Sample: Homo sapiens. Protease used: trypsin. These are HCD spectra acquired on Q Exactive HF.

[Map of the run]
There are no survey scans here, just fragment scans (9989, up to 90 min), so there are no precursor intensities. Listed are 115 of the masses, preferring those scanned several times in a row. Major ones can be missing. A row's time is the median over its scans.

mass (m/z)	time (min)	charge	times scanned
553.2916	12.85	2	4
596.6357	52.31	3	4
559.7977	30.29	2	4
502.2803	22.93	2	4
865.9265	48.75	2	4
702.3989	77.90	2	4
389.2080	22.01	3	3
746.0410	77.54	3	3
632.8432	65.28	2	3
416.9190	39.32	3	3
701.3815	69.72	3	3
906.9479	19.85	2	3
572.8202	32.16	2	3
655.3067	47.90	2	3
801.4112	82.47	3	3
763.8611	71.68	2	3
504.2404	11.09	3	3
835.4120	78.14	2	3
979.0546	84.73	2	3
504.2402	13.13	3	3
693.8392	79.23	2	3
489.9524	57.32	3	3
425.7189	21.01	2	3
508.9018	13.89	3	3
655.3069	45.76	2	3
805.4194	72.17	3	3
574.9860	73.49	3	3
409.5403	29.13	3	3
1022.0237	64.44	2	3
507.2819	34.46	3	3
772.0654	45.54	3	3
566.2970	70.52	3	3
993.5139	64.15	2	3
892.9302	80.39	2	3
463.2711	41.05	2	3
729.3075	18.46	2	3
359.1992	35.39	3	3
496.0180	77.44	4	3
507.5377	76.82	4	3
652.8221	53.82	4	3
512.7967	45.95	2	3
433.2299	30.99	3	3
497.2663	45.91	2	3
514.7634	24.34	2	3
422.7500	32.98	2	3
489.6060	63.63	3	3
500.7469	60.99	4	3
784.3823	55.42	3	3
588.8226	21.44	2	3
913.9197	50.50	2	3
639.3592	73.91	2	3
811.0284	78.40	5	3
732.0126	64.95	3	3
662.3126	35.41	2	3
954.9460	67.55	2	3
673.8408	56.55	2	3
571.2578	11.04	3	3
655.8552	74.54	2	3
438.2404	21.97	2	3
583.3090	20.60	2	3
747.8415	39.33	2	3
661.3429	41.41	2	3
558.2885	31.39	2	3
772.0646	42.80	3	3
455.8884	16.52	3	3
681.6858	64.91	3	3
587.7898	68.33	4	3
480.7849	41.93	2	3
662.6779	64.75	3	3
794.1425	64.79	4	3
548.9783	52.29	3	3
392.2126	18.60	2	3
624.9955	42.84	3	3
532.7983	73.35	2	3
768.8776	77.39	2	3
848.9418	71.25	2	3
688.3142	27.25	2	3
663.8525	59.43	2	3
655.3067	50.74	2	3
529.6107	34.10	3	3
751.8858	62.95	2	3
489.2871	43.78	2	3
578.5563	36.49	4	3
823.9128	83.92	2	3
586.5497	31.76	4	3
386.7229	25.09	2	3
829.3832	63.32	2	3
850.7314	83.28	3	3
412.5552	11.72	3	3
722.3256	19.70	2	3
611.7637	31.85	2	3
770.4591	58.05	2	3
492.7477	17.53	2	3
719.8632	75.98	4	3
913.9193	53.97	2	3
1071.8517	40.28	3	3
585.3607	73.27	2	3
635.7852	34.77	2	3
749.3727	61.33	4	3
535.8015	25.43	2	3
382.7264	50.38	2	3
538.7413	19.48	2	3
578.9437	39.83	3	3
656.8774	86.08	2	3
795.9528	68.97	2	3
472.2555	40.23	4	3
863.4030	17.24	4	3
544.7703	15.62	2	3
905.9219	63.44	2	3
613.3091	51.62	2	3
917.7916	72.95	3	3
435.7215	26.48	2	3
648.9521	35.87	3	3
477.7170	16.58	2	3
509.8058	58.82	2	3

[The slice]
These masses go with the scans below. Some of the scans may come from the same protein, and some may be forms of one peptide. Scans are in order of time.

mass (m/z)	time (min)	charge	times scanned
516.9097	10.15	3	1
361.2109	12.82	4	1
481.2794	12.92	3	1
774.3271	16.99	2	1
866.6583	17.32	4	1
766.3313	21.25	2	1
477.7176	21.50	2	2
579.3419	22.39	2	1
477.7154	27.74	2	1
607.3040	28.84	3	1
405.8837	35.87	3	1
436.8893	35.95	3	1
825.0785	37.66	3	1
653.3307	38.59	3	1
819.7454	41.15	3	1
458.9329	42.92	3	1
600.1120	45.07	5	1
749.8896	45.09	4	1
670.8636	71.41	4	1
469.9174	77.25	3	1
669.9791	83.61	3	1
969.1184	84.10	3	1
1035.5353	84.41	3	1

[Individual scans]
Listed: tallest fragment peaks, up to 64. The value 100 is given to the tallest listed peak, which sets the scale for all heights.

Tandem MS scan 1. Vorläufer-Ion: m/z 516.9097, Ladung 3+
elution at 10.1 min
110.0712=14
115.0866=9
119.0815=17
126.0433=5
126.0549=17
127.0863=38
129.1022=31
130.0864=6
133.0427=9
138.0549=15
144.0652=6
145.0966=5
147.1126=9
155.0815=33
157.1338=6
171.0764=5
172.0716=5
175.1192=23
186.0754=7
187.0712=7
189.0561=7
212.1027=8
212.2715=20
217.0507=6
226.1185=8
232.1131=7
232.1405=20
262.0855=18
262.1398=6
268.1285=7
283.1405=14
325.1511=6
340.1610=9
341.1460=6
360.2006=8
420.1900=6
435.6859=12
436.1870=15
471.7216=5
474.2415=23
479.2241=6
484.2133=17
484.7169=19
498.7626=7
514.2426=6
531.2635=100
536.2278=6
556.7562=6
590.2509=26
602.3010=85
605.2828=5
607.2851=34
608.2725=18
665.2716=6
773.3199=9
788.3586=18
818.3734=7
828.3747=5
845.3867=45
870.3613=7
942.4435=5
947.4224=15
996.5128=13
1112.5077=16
Peptide candidates: {"GPQGPP(+15.99)GPGGEAGNQGR": 0.75}
Ions assigned: 531.2635 (y5) | 602.3010 (y6) | 845.3867 (y9) | 127.0863 (a2) | 607.2851 (b7) | 155.0815 (b2) | 590.2509 (b7-NH3) | 474.2415 (y4) | 175.1192 (y1) | 232.1405 (y2) | 788.3586 (y8) | 1112.5077 (y12) | 947.4224 (b11) | 283.1405 (b3) | 340.1610 (b4) | 212.1027 (int. GPG) | 360.2006 (y3) | 226.1185 (int. PQ) | 818.3734 (b10) | 268.1285 (int. GPP(+15.99)) | 187.0712 (int. GE) | 420.1900 (b5-NH3) | 341.1460 (int. PGGE) | 556.7562 (y12++) | 325.1511 (int. GPP(+15.99)G) | 479.2241 (int. PP(+15.99)GPGG) | 471.7216 (y10++) | 171.0764 (int. P(+15.99)G) | 172.0716 (int. GN) | 605.2828 (y13++) | 942.4435 (y10)

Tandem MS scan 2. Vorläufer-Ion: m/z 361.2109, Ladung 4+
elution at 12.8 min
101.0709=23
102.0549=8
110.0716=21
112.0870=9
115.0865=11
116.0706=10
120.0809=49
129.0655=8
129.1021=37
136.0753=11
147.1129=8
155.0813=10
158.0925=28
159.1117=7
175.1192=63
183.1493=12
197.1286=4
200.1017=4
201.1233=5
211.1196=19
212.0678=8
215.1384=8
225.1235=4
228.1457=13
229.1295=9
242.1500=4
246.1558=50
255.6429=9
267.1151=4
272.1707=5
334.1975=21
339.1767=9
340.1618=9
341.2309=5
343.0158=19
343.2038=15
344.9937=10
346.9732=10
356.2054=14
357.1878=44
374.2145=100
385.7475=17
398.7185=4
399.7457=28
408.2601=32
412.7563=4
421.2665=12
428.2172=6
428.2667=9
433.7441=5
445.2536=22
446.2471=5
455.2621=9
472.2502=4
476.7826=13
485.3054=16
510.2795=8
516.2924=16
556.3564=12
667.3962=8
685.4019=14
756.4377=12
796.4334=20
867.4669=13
Peptide candidates: {"ARLSKELQAAQAR": 0.99}
Ions assigned: 374.2145 (y3) | 175.1192 (y1) | 246.1558 (y2) | 357.1878 (y3-NH3) | 158.0925 (y1-NH3) | 399.7457 (b7++) | 101.0709 (Q immonium) | 445.2536 (y4) | 334.1975 (b6-H2O++) | 211.1196 (b2-NH3) | 516.2924 (y5) | 343.2038 (b6++) | 356.2054 (y3-H2O) | 685.4019 (b6) | 228.1457 (b2) | 556.3564 (b5) | 455.2621 (b8-NH3++) | 428.2667 (b4) | 112.0870 (R-NH3 immonium) | 229.1295 (y2-NH3) | 102.0549 (E immonium) | 667.3962 (b6-H2O) | 201.1233 (int. LS) | 341.2309 (b3) | 242.1500 (int. LQ) | 200.1017 (int. QA)

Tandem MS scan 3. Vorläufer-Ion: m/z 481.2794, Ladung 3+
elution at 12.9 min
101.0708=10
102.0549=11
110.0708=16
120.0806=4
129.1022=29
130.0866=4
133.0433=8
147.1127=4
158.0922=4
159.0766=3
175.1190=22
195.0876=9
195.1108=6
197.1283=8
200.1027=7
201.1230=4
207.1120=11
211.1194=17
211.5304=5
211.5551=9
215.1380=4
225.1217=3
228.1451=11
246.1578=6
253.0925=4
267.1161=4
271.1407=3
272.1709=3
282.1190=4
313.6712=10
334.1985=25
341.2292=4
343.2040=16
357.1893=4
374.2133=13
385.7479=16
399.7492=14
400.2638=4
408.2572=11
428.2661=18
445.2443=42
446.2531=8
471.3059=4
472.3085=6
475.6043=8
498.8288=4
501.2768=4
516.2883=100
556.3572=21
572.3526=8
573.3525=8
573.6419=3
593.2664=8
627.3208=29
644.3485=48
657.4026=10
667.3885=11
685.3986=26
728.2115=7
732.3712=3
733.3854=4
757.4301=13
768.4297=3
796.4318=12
Same neutral mass as scan 2, in a different charge state and at about the same time. Recurring here: scan 2's b5, b6, b6++, b7++, y1, y2, y3 and y5.
Peptide candidates: {"ARLSKELQAAQAR": 0.99}
Ions assigned: 516.2883 (y5) | 644.3485 (y6) | 627.3208 (y6-NH3) | 685.3986 (b6) | 334.1985 (b6-H2O++) | 175.1190 (y1) | 556.3572 (b5) | 428.2661 (b4) | 211.1194 (b2-NH3) | 343.2040 (b6++) | 399.7492 (b7++) | 757.4301 (y7) | 374.2133 (y3) | 228.1451 (b2) | 667.3885 (b6-H2O) | 102.0549 (E immonium) | 101.0708 (Q immonium) | 657.4026 (a6) | 475.6043 (prec-NH3+++) | 200.1027 (int. QA) | 246.1578 (y2) | 341.2292 (b3) | 201.1230 (int. LS) | 400.2638 (a4) | 357.1893 (y3-NH3) | 158.0922 (y1-NH3) | 271.1407 (int. QAA)

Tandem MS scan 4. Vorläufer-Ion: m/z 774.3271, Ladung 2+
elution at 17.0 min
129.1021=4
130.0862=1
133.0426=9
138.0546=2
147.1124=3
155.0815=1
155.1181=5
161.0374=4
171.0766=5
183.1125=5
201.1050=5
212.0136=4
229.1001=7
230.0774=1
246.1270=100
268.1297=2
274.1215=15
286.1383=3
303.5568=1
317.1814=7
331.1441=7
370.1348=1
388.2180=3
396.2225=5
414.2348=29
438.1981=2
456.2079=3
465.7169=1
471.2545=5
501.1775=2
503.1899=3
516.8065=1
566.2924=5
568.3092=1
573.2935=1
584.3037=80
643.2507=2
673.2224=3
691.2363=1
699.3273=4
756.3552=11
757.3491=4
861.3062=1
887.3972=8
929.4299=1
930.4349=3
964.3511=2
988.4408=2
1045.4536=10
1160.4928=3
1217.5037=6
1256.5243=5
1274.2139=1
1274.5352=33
Peptide candidates: {"C(+57.02)IGGDGTMGDP(+15.99)GPP(+15.99)GK": 0.75}
Ions assigned: 246.1270 (a2) | 584.3037 (y6) | 1274.5352 (y14) | 414.2348 (y4) | 274.1215 (b2) | 756.3552 (y8) | 1045.4536 (y11) | 133.0426 (a1) | 887.3972 (y9) | 331.1441 (b3) | 317.1814 (y3) | 1217.5037 (y13) | 171.0766 (int. P(+15.99)G) | 396.2225 (y4-H2O) | 1256.5243 (y14-H2O) | 471.2545 (y5) | 129.1021 (y1-H2O) | 699.3273 (y7) | 503.1899 (b5) | 147.1124 (y1) | 1160.4928 (y12) | 438.1981 (int. P(+15.99)GPP(+15.99)G) | 268.1297 (int. P(+15.99)GP) | 643.2507 (b7-H2O) | 964.3511 (b10) | 988.4408 (y10) | 155.0815 (int. GP) | 130.0862 (y1-NH3) | 230.0774 (int. GGD)

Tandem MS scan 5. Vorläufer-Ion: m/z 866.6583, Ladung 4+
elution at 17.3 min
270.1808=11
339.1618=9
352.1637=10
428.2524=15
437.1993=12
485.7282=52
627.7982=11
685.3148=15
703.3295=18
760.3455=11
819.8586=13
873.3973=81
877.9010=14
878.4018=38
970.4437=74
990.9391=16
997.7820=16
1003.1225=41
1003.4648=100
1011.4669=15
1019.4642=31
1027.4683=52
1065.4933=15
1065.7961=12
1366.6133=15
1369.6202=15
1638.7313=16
Peptide candidates: no confident match

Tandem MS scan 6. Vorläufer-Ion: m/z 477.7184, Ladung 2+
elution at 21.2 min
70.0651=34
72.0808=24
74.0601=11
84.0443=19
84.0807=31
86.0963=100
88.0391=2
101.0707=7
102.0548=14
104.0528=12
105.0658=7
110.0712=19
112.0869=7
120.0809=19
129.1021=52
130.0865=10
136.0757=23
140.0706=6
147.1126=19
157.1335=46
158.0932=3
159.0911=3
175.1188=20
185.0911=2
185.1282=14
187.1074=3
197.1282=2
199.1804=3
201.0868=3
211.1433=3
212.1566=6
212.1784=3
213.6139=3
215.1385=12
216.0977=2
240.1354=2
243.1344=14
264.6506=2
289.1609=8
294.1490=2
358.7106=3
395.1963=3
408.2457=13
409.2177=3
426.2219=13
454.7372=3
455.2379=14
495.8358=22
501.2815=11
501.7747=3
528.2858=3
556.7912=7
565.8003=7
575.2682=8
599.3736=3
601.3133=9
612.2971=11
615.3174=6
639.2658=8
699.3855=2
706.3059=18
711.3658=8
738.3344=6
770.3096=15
Peptide candidates: {"ALMDETM(+15.99)K": 0.99}
Ions assigned: 86.0963 (L/I immonium) | 129.1021 (y1-H2O) | 157.1335 (a2) | 84.0807 (K-NH3 immonium) | 84.0443 (E-H2O immonium) | 147.1126 (y1) | 706.3059 (y6-CH4SO) | 770.3096 (y6) | 102.0548 (E immonium) | 185.1282 (b2) | 104.0528 (M immonium) | 74.0601 (T immonium) | 130.0865 (y1-NH3) | 575.2682 (y5-CH4SO) | 639.2658 (y5) | 395.1963 (y3) | 294.1490 (y2) | 88.0391 (D immonium)

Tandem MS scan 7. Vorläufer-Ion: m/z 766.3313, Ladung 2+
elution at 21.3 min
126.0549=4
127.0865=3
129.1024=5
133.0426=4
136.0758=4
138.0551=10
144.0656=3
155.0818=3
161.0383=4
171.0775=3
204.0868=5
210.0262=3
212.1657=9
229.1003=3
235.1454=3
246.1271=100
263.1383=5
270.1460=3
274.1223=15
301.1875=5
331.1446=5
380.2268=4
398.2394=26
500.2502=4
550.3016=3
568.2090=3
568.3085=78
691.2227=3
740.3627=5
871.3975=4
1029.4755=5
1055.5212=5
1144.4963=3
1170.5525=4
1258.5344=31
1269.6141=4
Peptide candidates: {"C(+57.02)IGGDGTMGDP(+15.99)GPPGK": 0.99}
Ions assigned: 246.1271 (a2) | 568.3085 (y6) | 1258.5344 (y14) | 398.2394 (y4) | 274.1223 (b2) | 1029.4755 (y11) | 129.1024 (y1-H2O) | 331.1446 (b3) | 301.1875 (y3) | 740.3627 (y8) | 133.0426 (a1) | 871.3975 (y9) | 380.2268 (y4-H2O) | 1144.4963 (y12) | 171.0775 (int. P(+15.99)G) | 127.0865 (int. GP-CO) | 155.0818 (int. GP)

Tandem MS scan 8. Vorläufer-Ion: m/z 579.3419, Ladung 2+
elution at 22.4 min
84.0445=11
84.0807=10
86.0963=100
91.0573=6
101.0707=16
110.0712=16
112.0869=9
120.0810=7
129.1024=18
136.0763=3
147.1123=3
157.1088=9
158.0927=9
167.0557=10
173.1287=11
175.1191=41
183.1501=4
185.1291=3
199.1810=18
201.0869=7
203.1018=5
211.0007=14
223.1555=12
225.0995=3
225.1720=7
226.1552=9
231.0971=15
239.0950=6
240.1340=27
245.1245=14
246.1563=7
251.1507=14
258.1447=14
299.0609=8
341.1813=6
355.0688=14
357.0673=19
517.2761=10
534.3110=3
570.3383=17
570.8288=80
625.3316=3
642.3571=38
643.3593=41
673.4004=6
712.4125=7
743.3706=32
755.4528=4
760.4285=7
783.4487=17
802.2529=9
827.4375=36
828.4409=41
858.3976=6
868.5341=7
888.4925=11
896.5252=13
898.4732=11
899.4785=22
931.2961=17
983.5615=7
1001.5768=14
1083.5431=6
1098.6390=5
Peptide candidates: {"RIQSGLGALSR": 0.99}
Ions assigned: 86.0963 (L/I immonium) | 570.8288 (prec-NH3++) | 175.1191 (y1) | 240.1340 (int. SGL-H2O) | 783.4487 (b8) | 570.3383 (prec-H2O++) | 101.0707 (Q immonium) | 245.1245 (y2-NH3) | 1001.5768 (y10) | 258.1447 (int. SGL) | 896.5252 (b9) | 84.0445 (Q-NH3 immonium) | 888.4925 (y9) | 112.0869 (R-NH3 immonium) | 157.1088 (y1-H2O) | 158.0927 (y1-NH3) | 712.4125 (b7) | 760.4285 (y8) | 983.5615 (b10) | 868.5341 (a9) | 673.4004 (y7) | 755.4528 (a8)

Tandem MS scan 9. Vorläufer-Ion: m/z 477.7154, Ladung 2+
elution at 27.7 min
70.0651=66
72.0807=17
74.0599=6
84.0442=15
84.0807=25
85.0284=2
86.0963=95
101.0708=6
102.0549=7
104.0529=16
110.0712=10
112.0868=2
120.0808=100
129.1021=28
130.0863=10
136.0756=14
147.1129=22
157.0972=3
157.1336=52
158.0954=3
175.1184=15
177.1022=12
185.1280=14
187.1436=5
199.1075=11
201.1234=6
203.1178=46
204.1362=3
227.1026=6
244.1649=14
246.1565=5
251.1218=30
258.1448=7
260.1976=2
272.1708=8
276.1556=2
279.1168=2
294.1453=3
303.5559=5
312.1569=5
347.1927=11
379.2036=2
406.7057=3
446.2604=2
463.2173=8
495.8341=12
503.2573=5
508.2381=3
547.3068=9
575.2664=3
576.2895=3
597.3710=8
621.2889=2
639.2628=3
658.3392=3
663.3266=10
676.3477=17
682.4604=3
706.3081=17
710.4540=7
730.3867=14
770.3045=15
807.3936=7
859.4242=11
Same precursor as scan 6, but 7 min later. The peaks in common include that scan's b2, y1, y2, y5 and y6.
Peptide candidates: {"ALMDETM(+15.99)K": 0.70, "ALM(+15.99)DETMK": 0.25}
Ions assigned for the leading candidate: 86.0963 (L/I immonium) | 157.1336 (a2) | 129.1021 (y1-H2O) | 84.0807 (K-NH3 immonium) | 147.1129 (y1) | 706.3081 (y6-CH4SO) | 104.0529 (M immonium) | 770.3045 (y6) | 84.0442 (E-H2O immonium) | 185.1280 (b2) | 130.0863 (y1-NH3) | 102.0549 (E immonium) | 74.0599 (T immonium) | 639.2628 (y5) | 575.2664 (y5-CH4SO) | 294.1453 (y2)
Likely co-fragmented peptide: FMETVAEK/2 at m/z 477.73, with 276.1556 (y2) | 279.1168 (b2) | 347.1927 (y3) | 446.2604 (y4) | 547.3068 (y5) | 676.3477 (y6) | 807.3936 (y7)

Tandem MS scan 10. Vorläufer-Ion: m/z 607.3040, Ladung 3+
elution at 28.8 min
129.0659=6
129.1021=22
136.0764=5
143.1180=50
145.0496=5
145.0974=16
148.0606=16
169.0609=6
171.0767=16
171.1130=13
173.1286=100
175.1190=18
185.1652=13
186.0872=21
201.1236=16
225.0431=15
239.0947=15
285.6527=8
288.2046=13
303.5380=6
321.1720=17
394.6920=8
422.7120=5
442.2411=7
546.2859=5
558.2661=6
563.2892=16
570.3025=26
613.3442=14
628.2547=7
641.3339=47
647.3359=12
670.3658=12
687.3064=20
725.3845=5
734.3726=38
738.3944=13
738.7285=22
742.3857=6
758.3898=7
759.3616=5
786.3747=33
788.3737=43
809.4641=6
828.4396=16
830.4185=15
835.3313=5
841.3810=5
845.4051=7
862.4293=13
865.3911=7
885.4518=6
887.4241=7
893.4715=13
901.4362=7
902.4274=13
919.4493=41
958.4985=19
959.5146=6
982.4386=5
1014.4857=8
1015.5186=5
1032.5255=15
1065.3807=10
Peptide candidates: {"RGEVQAM(+15.99)LGQSTEELR": 0.99}
Ions assigned: 641.3339 (b6) | 788.3737 (b7) | 919.4493 (y8) | 734.3726 (y6) | 570.3025 (b5) | 175.1190 (y1) | 321.1720 (b6++) | 1032.5255 (y9) | 613.3442 (a6) | 902.4274 (y8-NH3) | 288.2046 (y2) | 862.4293 (y7) | 647.3359 (y5) | 285.6527 (b5++) | 394.6920 (b7++) | 901.4362 (y8-H2O) | 442.2411 (b4) | 845.4051 (y7-NH3) | 546.2859 (y4) | 1015.5186 (y9-NH3) | 422.7120 (y7-H2O++)

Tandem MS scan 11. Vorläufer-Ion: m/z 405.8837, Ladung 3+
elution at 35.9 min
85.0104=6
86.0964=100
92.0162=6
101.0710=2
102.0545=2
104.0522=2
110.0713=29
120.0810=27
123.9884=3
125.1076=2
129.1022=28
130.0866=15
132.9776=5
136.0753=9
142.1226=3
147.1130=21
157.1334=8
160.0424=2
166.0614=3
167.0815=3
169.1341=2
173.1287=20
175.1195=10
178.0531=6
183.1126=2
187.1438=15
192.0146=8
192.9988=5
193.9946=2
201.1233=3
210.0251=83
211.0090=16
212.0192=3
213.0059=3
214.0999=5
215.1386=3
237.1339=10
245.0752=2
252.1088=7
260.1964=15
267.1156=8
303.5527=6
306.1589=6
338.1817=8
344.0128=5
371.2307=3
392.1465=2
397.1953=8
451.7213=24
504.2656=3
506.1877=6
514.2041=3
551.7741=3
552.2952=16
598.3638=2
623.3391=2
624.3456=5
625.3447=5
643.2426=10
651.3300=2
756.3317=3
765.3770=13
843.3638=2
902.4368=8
Peptide candidates: {"LTVHNFDELK": 0.99}
Ions assigned: 86.0964 (L/I immonium) | 110.0713 (H immonium) | 129.1022 (y1-H2O) | 120.0810 (F immonium) | 451.7213 (y7++) | 147.1130 (y1) | 173.1287 (int. TV-CO) | 130.0866 (y1-NH3) | 260.1964 (y2) | 187.1438 (a2) | 765.3770 (y6) | 237.1339 (int. VH) | 902.4368 (y7) | 338.1817 (int. TVH) | 252.1088 (int. HN) | 506.1877 (int. NFDE) | 514.2041 (int. HNFD) | 371.2307 (y3-H2O) | 201.1233 (int. TV) | 215.1386 (b2) | 504.2656 (y4) | 551.7741 (y9++) | 651.3300 (y5) | 102.0545 (E immonium) | 245.0752 (int. DE) | 392.1465 (int. FDE) | 183.1126 (int. TV-H2O)

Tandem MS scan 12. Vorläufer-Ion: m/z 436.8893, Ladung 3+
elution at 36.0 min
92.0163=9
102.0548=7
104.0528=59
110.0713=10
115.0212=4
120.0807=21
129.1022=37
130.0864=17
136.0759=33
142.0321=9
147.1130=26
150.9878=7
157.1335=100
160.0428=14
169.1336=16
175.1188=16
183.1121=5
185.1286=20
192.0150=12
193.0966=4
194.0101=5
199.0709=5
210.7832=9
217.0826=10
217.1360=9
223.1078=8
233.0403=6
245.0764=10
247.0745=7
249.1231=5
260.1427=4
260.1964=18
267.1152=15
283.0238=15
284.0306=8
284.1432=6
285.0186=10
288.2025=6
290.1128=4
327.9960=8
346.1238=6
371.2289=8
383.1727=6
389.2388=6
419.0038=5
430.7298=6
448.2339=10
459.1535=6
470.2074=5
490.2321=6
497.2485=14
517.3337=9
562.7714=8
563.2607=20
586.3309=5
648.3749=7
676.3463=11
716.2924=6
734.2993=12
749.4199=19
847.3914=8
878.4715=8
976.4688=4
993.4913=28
Against scan 6, the neutral mass is about 354.22 Da heavier. The peaks in common include that scan's b2 and y1. Shifted by that mass: that scan's y2 to 648.3749 (y5 here), y3 to 749.4199 (y6 here), y5 to 993.4913 (y8 here).
Peptide candidates: {"ALMDETMKELK": 0.99}
Ions assigned: 157.1335 (a2) | 104.0528 (M immonium) | 129.1022 (y1-H2O) | 993.4913 (y8) | 147.1130 (y1) | 185.1286 (b2) | 749.4199 (y6) | 260.1964 (y2) | 130.0864 (y1-NH3) | 497.2485 (y8++) | 217.0826 (int. DE-CO) | 245.0764 (int. DE) | 517.3337 (y4) | 878.4715 (y7) | 562.7714 (y9++) | 371.2289 (y3-H2O) | 648.3749 (y5) | 102.0548 (E immonium) | 247.0745 (int. MD) | 430.7298 (y7-H2O++) | 346.1238 (int. DET) | 490.2321 (int. ETMK) | 389.2388 (y3) | 976.4688 (y8-NH3) | 260.1427 (int. MK)

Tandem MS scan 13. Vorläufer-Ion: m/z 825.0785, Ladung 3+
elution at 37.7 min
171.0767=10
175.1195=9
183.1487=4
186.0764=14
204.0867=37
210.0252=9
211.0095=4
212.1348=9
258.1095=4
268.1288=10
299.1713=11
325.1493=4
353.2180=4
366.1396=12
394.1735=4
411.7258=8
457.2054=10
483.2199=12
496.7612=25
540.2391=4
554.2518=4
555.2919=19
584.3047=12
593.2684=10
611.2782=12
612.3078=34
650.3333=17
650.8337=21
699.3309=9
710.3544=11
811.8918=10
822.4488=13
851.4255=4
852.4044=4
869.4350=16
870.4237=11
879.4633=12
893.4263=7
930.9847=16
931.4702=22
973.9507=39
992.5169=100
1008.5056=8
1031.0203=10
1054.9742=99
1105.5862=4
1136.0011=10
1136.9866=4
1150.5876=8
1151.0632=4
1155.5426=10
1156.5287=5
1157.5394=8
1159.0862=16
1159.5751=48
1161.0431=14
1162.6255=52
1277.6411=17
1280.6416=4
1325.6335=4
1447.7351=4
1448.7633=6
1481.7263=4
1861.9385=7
Peptide candidates: unidentified

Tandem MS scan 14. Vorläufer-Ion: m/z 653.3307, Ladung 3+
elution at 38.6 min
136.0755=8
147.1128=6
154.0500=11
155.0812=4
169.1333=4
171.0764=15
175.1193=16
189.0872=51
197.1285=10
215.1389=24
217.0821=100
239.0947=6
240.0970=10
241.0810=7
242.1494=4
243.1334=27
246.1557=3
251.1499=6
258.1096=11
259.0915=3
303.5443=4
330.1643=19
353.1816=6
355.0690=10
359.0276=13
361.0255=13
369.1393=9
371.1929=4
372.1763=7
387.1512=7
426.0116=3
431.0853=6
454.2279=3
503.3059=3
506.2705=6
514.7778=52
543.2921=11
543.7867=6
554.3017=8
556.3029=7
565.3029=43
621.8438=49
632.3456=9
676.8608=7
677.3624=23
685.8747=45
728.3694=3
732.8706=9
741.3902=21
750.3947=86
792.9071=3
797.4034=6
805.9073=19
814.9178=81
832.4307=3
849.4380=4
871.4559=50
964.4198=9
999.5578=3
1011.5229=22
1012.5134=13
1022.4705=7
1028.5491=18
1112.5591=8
Peptide candidates: {"SELEEQLTPVAEETRAR": 0.99}
Ions assigned: 217.0821 (b2) | 750.3947 (y13++) | 814.9178 (y14++) | 514.7778 (y9++) | 189.0872 (a2) | 871.4559 (y15++) | 621.8438 (y11++) | 685.8747 (y12++) | 565.3029 (y10++) | 243.1334 (int. EL) | 215.1389 (int. LT) | 677.3624 (y12-NH3++) | 1011.5229 (y9-NH3) | 741.3902 (y13-H2O++) | 805.9073 (y14-H2O++) | 330.1643 (b3) | 1028.5491 (y9) | 175.1193 (y1) | 258.1096 (int. EQ) | 197.1285 (int. PV) | 240.0970 (int. EQ-H2O) | 369.1393 (int. EEQ-H2O) | 632.3456 (y5) | 387.1512 (int. EEQ) | 241.0810 (int. EE-H2O) | 556.3029 (y10-H2O++) | 372.1763 (int. ELE) | 353.1816 (int. EQL-H2O) | 506.2705 (y9-NH3++) | 169.1333 (int. PV-CO) | 242.1494 (int. QL) | 371.1929 (int. EQL) | 503.3059 (y4) | 832.4307 (y7) | 259.0915 (int. EE) | 246.1557 (y2)

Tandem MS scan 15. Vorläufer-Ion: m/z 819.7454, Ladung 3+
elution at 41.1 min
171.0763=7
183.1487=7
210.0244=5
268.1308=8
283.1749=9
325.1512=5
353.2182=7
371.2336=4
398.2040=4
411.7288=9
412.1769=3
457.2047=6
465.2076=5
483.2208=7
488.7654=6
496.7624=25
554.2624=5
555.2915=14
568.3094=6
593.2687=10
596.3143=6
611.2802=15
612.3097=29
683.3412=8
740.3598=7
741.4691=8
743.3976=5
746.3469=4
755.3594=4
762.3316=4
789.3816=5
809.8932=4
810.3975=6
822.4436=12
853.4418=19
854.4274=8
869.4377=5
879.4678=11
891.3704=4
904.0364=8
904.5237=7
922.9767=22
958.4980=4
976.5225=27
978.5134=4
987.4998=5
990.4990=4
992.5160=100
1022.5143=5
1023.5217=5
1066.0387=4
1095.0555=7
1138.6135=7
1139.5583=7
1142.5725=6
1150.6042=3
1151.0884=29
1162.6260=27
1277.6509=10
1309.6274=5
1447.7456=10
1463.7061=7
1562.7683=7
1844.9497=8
Peptide candidates: {"GARGPTGKP(+15.99)GPKGTSGGDGPPGPPGER": 0.25, "GARGP(+15.99)TGKPGPKGTSGGDGPPGPPGER": 0.10}
Ions assigned for the leading candidate: 992.5160 (b11) | 612.3097 (y6) | 496.7624 (b11++) | 555.2915 (y5) | 283.1749 (int. GPK) | 268.1308 (int. P(+15.99)GP) | 1562.7683 (y17) | 810.3975 (y18++) | 789.3816 (y8-NH3)

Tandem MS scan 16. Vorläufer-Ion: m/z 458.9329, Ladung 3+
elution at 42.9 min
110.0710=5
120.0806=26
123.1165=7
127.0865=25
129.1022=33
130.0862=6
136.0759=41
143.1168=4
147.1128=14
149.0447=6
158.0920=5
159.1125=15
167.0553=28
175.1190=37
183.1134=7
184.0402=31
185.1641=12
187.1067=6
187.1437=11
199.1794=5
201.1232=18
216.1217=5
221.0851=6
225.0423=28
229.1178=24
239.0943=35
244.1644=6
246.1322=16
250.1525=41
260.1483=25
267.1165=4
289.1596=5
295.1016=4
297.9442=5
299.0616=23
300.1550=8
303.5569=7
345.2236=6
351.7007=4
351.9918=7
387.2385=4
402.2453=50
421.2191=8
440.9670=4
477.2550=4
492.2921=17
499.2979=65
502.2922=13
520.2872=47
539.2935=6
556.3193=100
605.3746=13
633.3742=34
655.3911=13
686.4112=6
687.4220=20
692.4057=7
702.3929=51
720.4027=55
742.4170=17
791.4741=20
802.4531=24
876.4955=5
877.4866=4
Peptide candidates: {"RYTVLSVGPGGLR": 0.99}
Ions assigned: 556.3193 (y6) | 499.2979 (y5) | 720.4027 (b6) | 702.3929 (b6-H2O) | 402.2453 (y4) | 520.2872 (b4) | 136.0759 (Y immonium) | 250.1525 (y5++) | 175.1190 (y1) | 633.3742 (b5) | 201.1232 (int. TV) | 742.4170 (y8) | 492.2921 (a4) | 159.1125 (int. SV-CO) | 655.3911 (y7) | 605.3746 (a5) | 421.2191 (b3) | 183.1134 (int. TV-H2O) | 692.4057 (a6) | 187.1067 (int. SV) | 539.2935 (y6-NH3) | 345.2236 (y3) | 158.0920 (y1-NH3) | 876.4955 (b8) | 351.7007 (b6-H2O++)

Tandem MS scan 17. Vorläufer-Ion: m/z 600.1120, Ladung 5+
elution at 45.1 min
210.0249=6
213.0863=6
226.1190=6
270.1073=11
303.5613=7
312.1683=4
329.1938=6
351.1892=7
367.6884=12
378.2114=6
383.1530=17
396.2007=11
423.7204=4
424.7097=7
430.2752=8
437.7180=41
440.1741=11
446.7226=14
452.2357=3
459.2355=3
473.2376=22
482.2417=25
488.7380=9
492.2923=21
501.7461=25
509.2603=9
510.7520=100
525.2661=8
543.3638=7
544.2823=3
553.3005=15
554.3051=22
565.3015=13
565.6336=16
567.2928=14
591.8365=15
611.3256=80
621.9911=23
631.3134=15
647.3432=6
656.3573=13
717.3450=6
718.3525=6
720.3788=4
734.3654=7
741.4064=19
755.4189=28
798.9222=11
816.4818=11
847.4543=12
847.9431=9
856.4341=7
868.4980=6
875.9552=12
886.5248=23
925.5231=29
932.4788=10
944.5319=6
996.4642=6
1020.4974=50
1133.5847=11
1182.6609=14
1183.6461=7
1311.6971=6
Peptide candidates: no peptide assigned

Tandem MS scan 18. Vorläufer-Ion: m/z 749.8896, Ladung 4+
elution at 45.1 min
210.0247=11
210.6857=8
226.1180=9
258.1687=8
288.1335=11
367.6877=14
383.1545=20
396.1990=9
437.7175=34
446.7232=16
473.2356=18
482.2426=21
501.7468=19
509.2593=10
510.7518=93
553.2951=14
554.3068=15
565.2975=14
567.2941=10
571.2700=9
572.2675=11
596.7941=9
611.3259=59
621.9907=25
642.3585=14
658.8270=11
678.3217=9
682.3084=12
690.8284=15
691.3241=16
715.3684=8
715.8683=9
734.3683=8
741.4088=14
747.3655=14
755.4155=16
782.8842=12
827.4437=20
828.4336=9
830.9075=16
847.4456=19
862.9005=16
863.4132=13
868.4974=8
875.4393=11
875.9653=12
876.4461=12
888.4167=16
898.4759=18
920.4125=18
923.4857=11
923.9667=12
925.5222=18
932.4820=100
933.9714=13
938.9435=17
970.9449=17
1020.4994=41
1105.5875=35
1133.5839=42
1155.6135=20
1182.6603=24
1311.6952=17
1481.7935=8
Peptide candidates: none found

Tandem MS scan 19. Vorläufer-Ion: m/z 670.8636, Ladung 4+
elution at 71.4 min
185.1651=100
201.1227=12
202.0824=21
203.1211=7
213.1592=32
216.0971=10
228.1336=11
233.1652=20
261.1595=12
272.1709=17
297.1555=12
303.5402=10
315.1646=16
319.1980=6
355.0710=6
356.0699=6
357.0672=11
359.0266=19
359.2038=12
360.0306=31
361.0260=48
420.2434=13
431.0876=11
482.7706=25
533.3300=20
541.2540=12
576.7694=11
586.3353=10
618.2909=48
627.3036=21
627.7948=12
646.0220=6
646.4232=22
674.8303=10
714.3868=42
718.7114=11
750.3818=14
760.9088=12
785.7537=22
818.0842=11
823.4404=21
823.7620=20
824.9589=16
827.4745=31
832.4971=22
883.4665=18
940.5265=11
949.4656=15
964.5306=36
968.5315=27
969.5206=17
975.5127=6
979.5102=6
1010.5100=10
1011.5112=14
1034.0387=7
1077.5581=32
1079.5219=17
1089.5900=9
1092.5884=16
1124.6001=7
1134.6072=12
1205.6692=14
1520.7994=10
Peptide candidates: {"VIN(+0.98)SLSMGINKSEVLQHIQNLSPR at M+2": 0.50, "VINSLSMGIN(+0.98)KSEVLQHIQNLSPR at M+2": 0.30, "VINSLSMGINKSEVLQHIQNLSPR at M+3": 0.05}
Ions assigned for the leading candidate: 185.1651 (a2) | 714.3868 (y6) | 964.5306 (y8) | 213.1592 (b2) | 827.4745 (y7) | 482.7706 (y8++) | 272.1709 (y2) | 1092.5884 (y9) | 824.9589 (y14++) | 315.1646 (int. NLS) | 1205.6692 (y10) | 359.2038 (y3) | 297.1555 (int. NLS-H2O) | 760.9088 (y13++) | 228.1336 (y4-NH3++) | 1520.7994 (y13) | 586.3353 (y5)

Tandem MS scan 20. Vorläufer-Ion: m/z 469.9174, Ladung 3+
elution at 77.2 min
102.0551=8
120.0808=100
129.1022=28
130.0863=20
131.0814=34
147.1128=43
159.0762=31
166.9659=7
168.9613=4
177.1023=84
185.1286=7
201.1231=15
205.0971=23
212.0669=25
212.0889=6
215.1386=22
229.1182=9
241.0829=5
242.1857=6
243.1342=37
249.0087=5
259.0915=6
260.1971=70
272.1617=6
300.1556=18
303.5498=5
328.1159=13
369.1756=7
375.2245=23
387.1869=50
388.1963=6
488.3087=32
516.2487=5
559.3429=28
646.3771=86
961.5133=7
Peptide candidates: {"GFLEESVSALDIK": 0.99}
Ions assigned: 120.0808 (F immonium) | 646.3771 (y6) | 177.1023 (a2) | 260.1971 (y2) | 387.1869 (int. SALD) | 147.1128 (y1) | 243.1342 (int. LE) | 131.0814 (int. SA-CO) | 488.3087 (y4) | 159.0762 (int. SA) | 559.3429 (y5) | 129.1022 (y1-H2O) | 205.0971 (b2) | 375.2245 (y3) | 215.1386 (int. LE-CO) | 130.0863 (y1-NH3) | 300.1556 (int. ALD) | 201.1231 (int. LD-CO) | 229.1182 (int. LD) | 102.0551 (E immonium) | 961.5133 (y9) | 185.1286 (int. AL) | 272.1617 (int. SAL) | 242.1857 (y2-H2O) | 259.0915 (int. EE) | 241.0829 (int. EE-H2O)

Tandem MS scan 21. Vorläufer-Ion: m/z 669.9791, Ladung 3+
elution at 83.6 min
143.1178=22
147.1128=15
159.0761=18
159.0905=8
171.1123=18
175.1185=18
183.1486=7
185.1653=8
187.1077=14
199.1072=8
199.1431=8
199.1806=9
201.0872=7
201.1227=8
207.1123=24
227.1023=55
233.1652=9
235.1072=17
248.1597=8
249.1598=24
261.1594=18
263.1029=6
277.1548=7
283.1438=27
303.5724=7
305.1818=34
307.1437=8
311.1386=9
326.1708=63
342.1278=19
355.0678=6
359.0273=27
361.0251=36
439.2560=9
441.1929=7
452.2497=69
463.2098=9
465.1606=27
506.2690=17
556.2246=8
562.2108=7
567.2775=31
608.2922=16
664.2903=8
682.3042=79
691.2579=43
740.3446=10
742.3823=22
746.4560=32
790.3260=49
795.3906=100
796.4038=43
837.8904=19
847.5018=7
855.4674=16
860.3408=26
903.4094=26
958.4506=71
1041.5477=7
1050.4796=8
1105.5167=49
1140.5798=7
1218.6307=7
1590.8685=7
Peptide candidates: {"YADDPEVLFYLDDFGTK": 0.99}
Ions assigned: 795.3906 (y7) | 682.3042 (y6) | 958.4506 (y8) | 452.2497 (y4) | 326.1708 (int. PEV) | 227.1023 (int. PE) | 790.3260 (b7) | 1105.5167 (y9) | 691.2579 (b6) | 305.1818 (y3) | 567.2775 (y5) | 283.1438 (int. FY-CO) | 465.1606 (b4) | 903.4094 (b8) | 207.1123 (a2) | 249.1598 (int. YL-CO) | 342.1278 (int. DPE) | 261.1594 (int. LF) | 159.0761 (int. GT) | 235.1072 (b2) | 147.1128 (y1) | 311.1386 (int. FY) | 439.2560 (int. PEVL) | 233.1652 (int. LF-CO) | 199.1072 (int. PE-CO) | 1050.4796 (b9) | 248.1597 (y2) | 277.1548 (int. YL) | 562.2108 (b5) | 263.1029 (int. DF)

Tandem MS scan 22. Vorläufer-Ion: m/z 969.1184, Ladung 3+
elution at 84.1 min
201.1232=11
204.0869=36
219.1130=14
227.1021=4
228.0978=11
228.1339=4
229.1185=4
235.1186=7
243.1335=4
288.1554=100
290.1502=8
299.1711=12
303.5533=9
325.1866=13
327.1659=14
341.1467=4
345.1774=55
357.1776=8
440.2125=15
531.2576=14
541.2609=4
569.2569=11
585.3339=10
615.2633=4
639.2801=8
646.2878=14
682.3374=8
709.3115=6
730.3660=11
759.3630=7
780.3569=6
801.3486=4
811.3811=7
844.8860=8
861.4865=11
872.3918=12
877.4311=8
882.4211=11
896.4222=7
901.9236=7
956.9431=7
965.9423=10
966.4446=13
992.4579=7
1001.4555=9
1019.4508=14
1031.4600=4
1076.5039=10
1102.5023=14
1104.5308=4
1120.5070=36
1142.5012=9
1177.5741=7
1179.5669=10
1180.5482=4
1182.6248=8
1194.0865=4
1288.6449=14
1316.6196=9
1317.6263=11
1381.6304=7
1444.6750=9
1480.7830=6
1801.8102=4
Peptide candidates: {"APHPDQPEFTPVQDELEAMELWGP(+15.99)GV": 0.99}
Ions assigned: 288.1554 (y3) | 345.1774 (y4) | 1120.5070 (b10) | 440.2125 (int. PVQD) | 1102.5023 (b10-H2O) | 327.1659 (y4-H2O) | 1019.4508 (b9) | 531.2576 (y5) | 646.2878 (b6) | 966.4446 (b17++ isotope) | 325.1866 (int. PVQ) | 872.3918 (b8) | 228.0978 (int. GP(+15.99)G) | 569.2569 (int. PVQDE) | 1317.6263 (b12 isotope) | 965.9423 (b17++) | 1001.4555 (b18++) | 1316.6196 (b12) | 1444.6750 (b13) | 682.3374 (int. PVQDEL) | 844.8860 (b15++) | 992.4579 (b18-H2O++) | 235.1186 (int. PH) | 956.9431 (b17-H2O++) | 780.3569 (b14++) | 243.1335 (int. EL) | 228.1339 (int. VQ) | 1801.8102 (b16) | 341.1467 (int. PDQ) | 227.1021 (int. PE)

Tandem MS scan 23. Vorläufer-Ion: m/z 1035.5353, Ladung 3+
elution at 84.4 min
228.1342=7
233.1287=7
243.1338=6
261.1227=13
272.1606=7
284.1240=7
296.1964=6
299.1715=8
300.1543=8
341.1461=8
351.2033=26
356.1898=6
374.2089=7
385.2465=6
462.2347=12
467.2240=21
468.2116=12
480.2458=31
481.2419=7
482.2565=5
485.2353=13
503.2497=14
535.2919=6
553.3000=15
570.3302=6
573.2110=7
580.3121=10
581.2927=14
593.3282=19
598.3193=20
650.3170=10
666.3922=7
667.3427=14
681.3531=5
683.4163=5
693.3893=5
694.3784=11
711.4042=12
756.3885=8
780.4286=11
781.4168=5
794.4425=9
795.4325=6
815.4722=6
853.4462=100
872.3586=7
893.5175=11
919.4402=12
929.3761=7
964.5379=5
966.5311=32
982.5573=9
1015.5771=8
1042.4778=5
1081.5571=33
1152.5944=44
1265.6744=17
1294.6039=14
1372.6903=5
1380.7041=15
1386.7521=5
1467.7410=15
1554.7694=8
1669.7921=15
Peptide candidates: {"EGLNALITVALDGPADSSDLADLPYIEFGK": 0.90}
Ions assigned: 853.4462 (y7) | 1152.5944 (y10) | 1081.5571 (y9) | 966.5311 (y8) | 480.2458 (y4) | 351.2033 (y3) | 467.2240 (b5-H2O) | 598.3193 (b6) | 593.3282 (y5) | 1265.6744 (y11) | 1467.7410 (y13) | 1669.7921 (y15) | 1380.7041 (y12) | 581.2927 (b6-NH3) | 503.2497 (int. PYIE) | 261.1227 (int. PY) | 485.2353 (b5) | 711.4042 (b7) | 468.2116 (b5-NH3) | 462.2347 (y4-H2O) | 919.4402 (y17++) | 694.3784 (b7-NH3) | 893.5175 (b9-H2O) | 580.3121 (b6-H2O) | 650.3170 (int. PYIEF) | 982.5573 (b10) | 794.4425 (b8-H2O) | 1554.7694 (y14) | 341.1461 (int. DGPA) | 300.1543 (b3) | 299.1715 (int. LNA) | 756.3885 (y6) | 228.1342 (int. LN) | 573.2110 (int. PADSSD) | 284.1240 (int. PAD) | 374.2089 (int. LPY) | 272.1606 (a3) | 233.1287 (int. PY-CO) | 385.2465 (int. ITVA) | 795.4325 (b8-NH3) | 243.1338 (int. IE) | 964.5379 (b10-H2O) | 693.3893 (b7-H2O)

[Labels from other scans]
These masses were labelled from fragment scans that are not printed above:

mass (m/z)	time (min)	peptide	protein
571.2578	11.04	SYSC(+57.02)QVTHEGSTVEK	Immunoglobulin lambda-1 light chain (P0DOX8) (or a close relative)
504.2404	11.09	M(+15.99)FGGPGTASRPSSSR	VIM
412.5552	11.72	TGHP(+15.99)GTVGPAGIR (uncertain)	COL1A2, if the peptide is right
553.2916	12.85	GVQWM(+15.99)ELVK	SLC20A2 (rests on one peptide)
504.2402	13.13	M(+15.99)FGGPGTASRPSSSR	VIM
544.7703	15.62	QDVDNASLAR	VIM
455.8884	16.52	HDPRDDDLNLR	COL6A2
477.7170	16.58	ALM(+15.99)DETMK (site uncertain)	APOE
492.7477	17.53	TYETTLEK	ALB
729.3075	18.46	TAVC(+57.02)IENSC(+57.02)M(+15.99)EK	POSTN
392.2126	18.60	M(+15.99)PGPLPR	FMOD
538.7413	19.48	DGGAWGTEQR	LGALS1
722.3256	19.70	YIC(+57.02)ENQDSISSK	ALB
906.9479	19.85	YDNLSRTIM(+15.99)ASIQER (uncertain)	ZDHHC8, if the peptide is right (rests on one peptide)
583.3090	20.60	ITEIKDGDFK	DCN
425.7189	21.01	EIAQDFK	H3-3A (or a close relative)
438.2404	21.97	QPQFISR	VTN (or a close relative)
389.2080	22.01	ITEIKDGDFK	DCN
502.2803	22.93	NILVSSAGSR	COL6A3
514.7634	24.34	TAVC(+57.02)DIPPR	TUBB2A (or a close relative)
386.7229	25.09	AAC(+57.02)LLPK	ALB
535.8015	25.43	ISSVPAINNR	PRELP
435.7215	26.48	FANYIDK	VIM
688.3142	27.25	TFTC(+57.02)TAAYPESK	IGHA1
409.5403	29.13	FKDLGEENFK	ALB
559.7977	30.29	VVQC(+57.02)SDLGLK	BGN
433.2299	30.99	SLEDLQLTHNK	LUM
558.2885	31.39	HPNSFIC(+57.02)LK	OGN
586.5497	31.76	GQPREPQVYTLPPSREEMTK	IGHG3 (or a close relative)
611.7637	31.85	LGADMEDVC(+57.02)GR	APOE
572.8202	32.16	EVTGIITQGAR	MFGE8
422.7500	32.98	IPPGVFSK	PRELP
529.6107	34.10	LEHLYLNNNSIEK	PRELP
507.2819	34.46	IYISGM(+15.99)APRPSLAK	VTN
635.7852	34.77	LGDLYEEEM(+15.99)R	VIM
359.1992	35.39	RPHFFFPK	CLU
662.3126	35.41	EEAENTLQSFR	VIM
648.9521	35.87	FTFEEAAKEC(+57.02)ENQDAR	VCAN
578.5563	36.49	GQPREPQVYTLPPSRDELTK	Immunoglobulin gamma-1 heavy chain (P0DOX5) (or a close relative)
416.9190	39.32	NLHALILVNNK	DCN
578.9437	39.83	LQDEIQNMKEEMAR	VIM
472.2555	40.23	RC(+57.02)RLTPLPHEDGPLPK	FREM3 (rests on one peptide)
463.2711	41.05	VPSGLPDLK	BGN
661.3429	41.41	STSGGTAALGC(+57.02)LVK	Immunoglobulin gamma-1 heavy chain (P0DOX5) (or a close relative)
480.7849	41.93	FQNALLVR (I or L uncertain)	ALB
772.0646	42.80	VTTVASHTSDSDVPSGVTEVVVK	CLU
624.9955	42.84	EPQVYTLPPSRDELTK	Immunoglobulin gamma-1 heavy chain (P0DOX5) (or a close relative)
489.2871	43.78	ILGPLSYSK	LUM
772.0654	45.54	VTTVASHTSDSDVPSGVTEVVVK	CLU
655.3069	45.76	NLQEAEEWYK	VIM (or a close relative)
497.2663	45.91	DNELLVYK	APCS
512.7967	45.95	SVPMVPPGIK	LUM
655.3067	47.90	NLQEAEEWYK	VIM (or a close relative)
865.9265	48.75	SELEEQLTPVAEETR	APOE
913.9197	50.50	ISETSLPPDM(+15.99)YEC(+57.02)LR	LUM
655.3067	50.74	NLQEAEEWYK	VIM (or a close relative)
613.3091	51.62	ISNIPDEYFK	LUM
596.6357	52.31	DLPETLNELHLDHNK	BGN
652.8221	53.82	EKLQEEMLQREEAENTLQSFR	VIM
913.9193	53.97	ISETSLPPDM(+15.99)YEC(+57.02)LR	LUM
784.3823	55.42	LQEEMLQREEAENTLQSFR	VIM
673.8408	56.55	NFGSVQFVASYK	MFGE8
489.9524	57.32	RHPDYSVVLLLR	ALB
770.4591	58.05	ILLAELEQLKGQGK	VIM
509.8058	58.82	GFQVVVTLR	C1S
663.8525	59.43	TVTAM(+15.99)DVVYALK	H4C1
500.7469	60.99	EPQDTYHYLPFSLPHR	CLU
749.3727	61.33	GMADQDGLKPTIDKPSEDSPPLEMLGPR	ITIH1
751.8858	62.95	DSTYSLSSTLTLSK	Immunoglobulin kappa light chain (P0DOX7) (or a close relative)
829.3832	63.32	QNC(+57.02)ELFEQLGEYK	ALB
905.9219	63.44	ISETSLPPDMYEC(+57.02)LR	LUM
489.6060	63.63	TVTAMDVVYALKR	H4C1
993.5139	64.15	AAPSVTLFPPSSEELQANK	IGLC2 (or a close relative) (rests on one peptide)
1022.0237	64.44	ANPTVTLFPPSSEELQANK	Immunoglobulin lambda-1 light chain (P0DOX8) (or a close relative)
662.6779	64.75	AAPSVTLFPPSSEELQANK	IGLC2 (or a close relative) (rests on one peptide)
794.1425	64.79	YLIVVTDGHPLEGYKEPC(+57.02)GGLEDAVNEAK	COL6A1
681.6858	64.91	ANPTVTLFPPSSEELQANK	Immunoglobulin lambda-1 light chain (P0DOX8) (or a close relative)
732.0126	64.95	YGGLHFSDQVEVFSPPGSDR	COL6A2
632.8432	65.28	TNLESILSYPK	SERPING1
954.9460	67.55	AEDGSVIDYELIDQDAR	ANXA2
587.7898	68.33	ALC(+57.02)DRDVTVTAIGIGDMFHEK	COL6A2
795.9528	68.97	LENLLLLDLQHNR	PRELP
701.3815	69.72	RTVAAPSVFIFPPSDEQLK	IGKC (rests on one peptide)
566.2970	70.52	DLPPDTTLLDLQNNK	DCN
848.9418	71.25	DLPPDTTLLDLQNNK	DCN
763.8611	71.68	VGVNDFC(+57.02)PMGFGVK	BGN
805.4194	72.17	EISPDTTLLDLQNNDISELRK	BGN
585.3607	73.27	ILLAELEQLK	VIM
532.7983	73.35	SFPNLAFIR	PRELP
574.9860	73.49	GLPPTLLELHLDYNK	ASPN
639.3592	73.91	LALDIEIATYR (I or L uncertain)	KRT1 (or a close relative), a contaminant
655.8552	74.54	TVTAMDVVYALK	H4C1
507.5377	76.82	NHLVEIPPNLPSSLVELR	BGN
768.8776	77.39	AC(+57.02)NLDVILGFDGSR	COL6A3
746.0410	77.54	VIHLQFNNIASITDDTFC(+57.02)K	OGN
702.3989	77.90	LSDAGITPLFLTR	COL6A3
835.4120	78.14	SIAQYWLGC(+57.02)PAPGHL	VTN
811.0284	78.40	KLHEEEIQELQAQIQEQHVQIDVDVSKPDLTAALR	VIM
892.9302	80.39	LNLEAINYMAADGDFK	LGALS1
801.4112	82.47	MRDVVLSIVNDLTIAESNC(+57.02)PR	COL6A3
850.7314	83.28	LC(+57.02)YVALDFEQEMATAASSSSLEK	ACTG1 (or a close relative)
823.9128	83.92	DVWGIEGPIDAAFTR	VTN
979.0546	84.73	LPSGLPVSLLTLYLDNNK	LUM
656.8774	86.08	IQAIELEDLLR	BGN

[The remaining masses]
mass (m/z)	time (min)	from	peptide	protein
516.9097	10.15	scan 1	GPQGPP(+15.99)GPGGEAGNQGR (uncertain)	COL6A6, if the peptide is right
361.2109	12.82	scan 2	ARLSKELQAAQAR	APOE
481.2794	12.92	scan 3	ARLSKELQAAQAR	APOE
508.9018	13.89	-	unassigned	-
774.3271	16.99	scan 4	C(+57.02)IGGDGTMGDP(+15.99)GPP(+15.99)GK (uncertain)	COL6A6, if the peptide is right
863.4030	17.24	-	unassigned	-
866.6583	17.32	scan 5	unassigned	-
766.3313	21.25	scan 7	C(+57.02)IGGDGTMGDP(+15.99)GPPGK	COL6A6
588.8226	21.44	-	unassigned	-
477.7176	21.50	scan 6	ALMDETM(+15.99)K	APOE
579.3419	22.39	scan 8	RIQSGLGALSR	CAVIN3
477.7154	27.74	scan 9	ALMDETM(+15.99)K (site uncertain)	APOE
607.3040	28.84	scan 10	RGEVQAM(+15.99)LGQSTEELR	APOE
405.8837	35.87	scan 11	LTVHNFDELK	COL6A6
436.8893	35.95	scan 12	ALMDETMKELK	APOE
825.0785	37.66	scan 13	unassigned	-
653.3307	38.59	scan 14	SELEEQLTPVAEETRAR	APOE
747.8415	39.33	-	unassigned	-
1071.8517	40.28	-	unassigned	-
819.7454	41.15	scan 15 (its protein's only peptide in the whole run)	GARGPTGKP(+15.99)GPKGTSGGDGPPGPPGER (only a guess)	COL11A1, if the peptide is right (rests on one peptide)
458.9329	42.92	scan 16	RYTVLSVGPGGLR	LAG3
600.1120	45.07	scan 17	unassigned	-
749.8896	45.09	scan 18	unassigned	-
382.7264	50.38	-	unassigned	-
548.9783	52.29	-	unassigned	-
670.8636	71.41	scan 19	VIN(+0.98)SLSMGINKSEVLQHIQNLSPR at M+2 (uncertain)	COL6A6
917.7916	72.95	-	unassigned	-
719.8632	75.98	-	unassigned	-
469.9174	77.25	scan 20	GFLEESVSALDIK	COL6A6
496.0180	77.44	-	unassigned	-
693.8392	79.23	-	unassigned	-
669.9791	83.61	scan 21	YADDPEVLFYLDDFGTK	COL6A6
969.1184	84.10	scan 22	APHPDQPEFTPVQDELEAMELWGP(+15.99)GV	COL14A1
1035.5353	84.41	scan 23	EGLNALITVALDGPADSSDLADLPYIEFGK	COL6A6

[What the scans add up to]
- Scans 2, 3, 6, 9, 10, 12 and 14: 5 peptides of Apolipoprotein E (APOE, P02649). These scans cover residues 80-90, 94-121 and 137-152 of its 317 residues.
- Scans 7, 11, 19, 20, 21 and 23: 6 peptides of Collagen alpha-6(VI) chain (COL6A6, A6NMZ7). These scans cover residues 250-262, 279-302, 853-869, 1156-1165, 1323-1352 and 1390-1405 of its 2263 residues. Scans 1 and 4 may belong here too.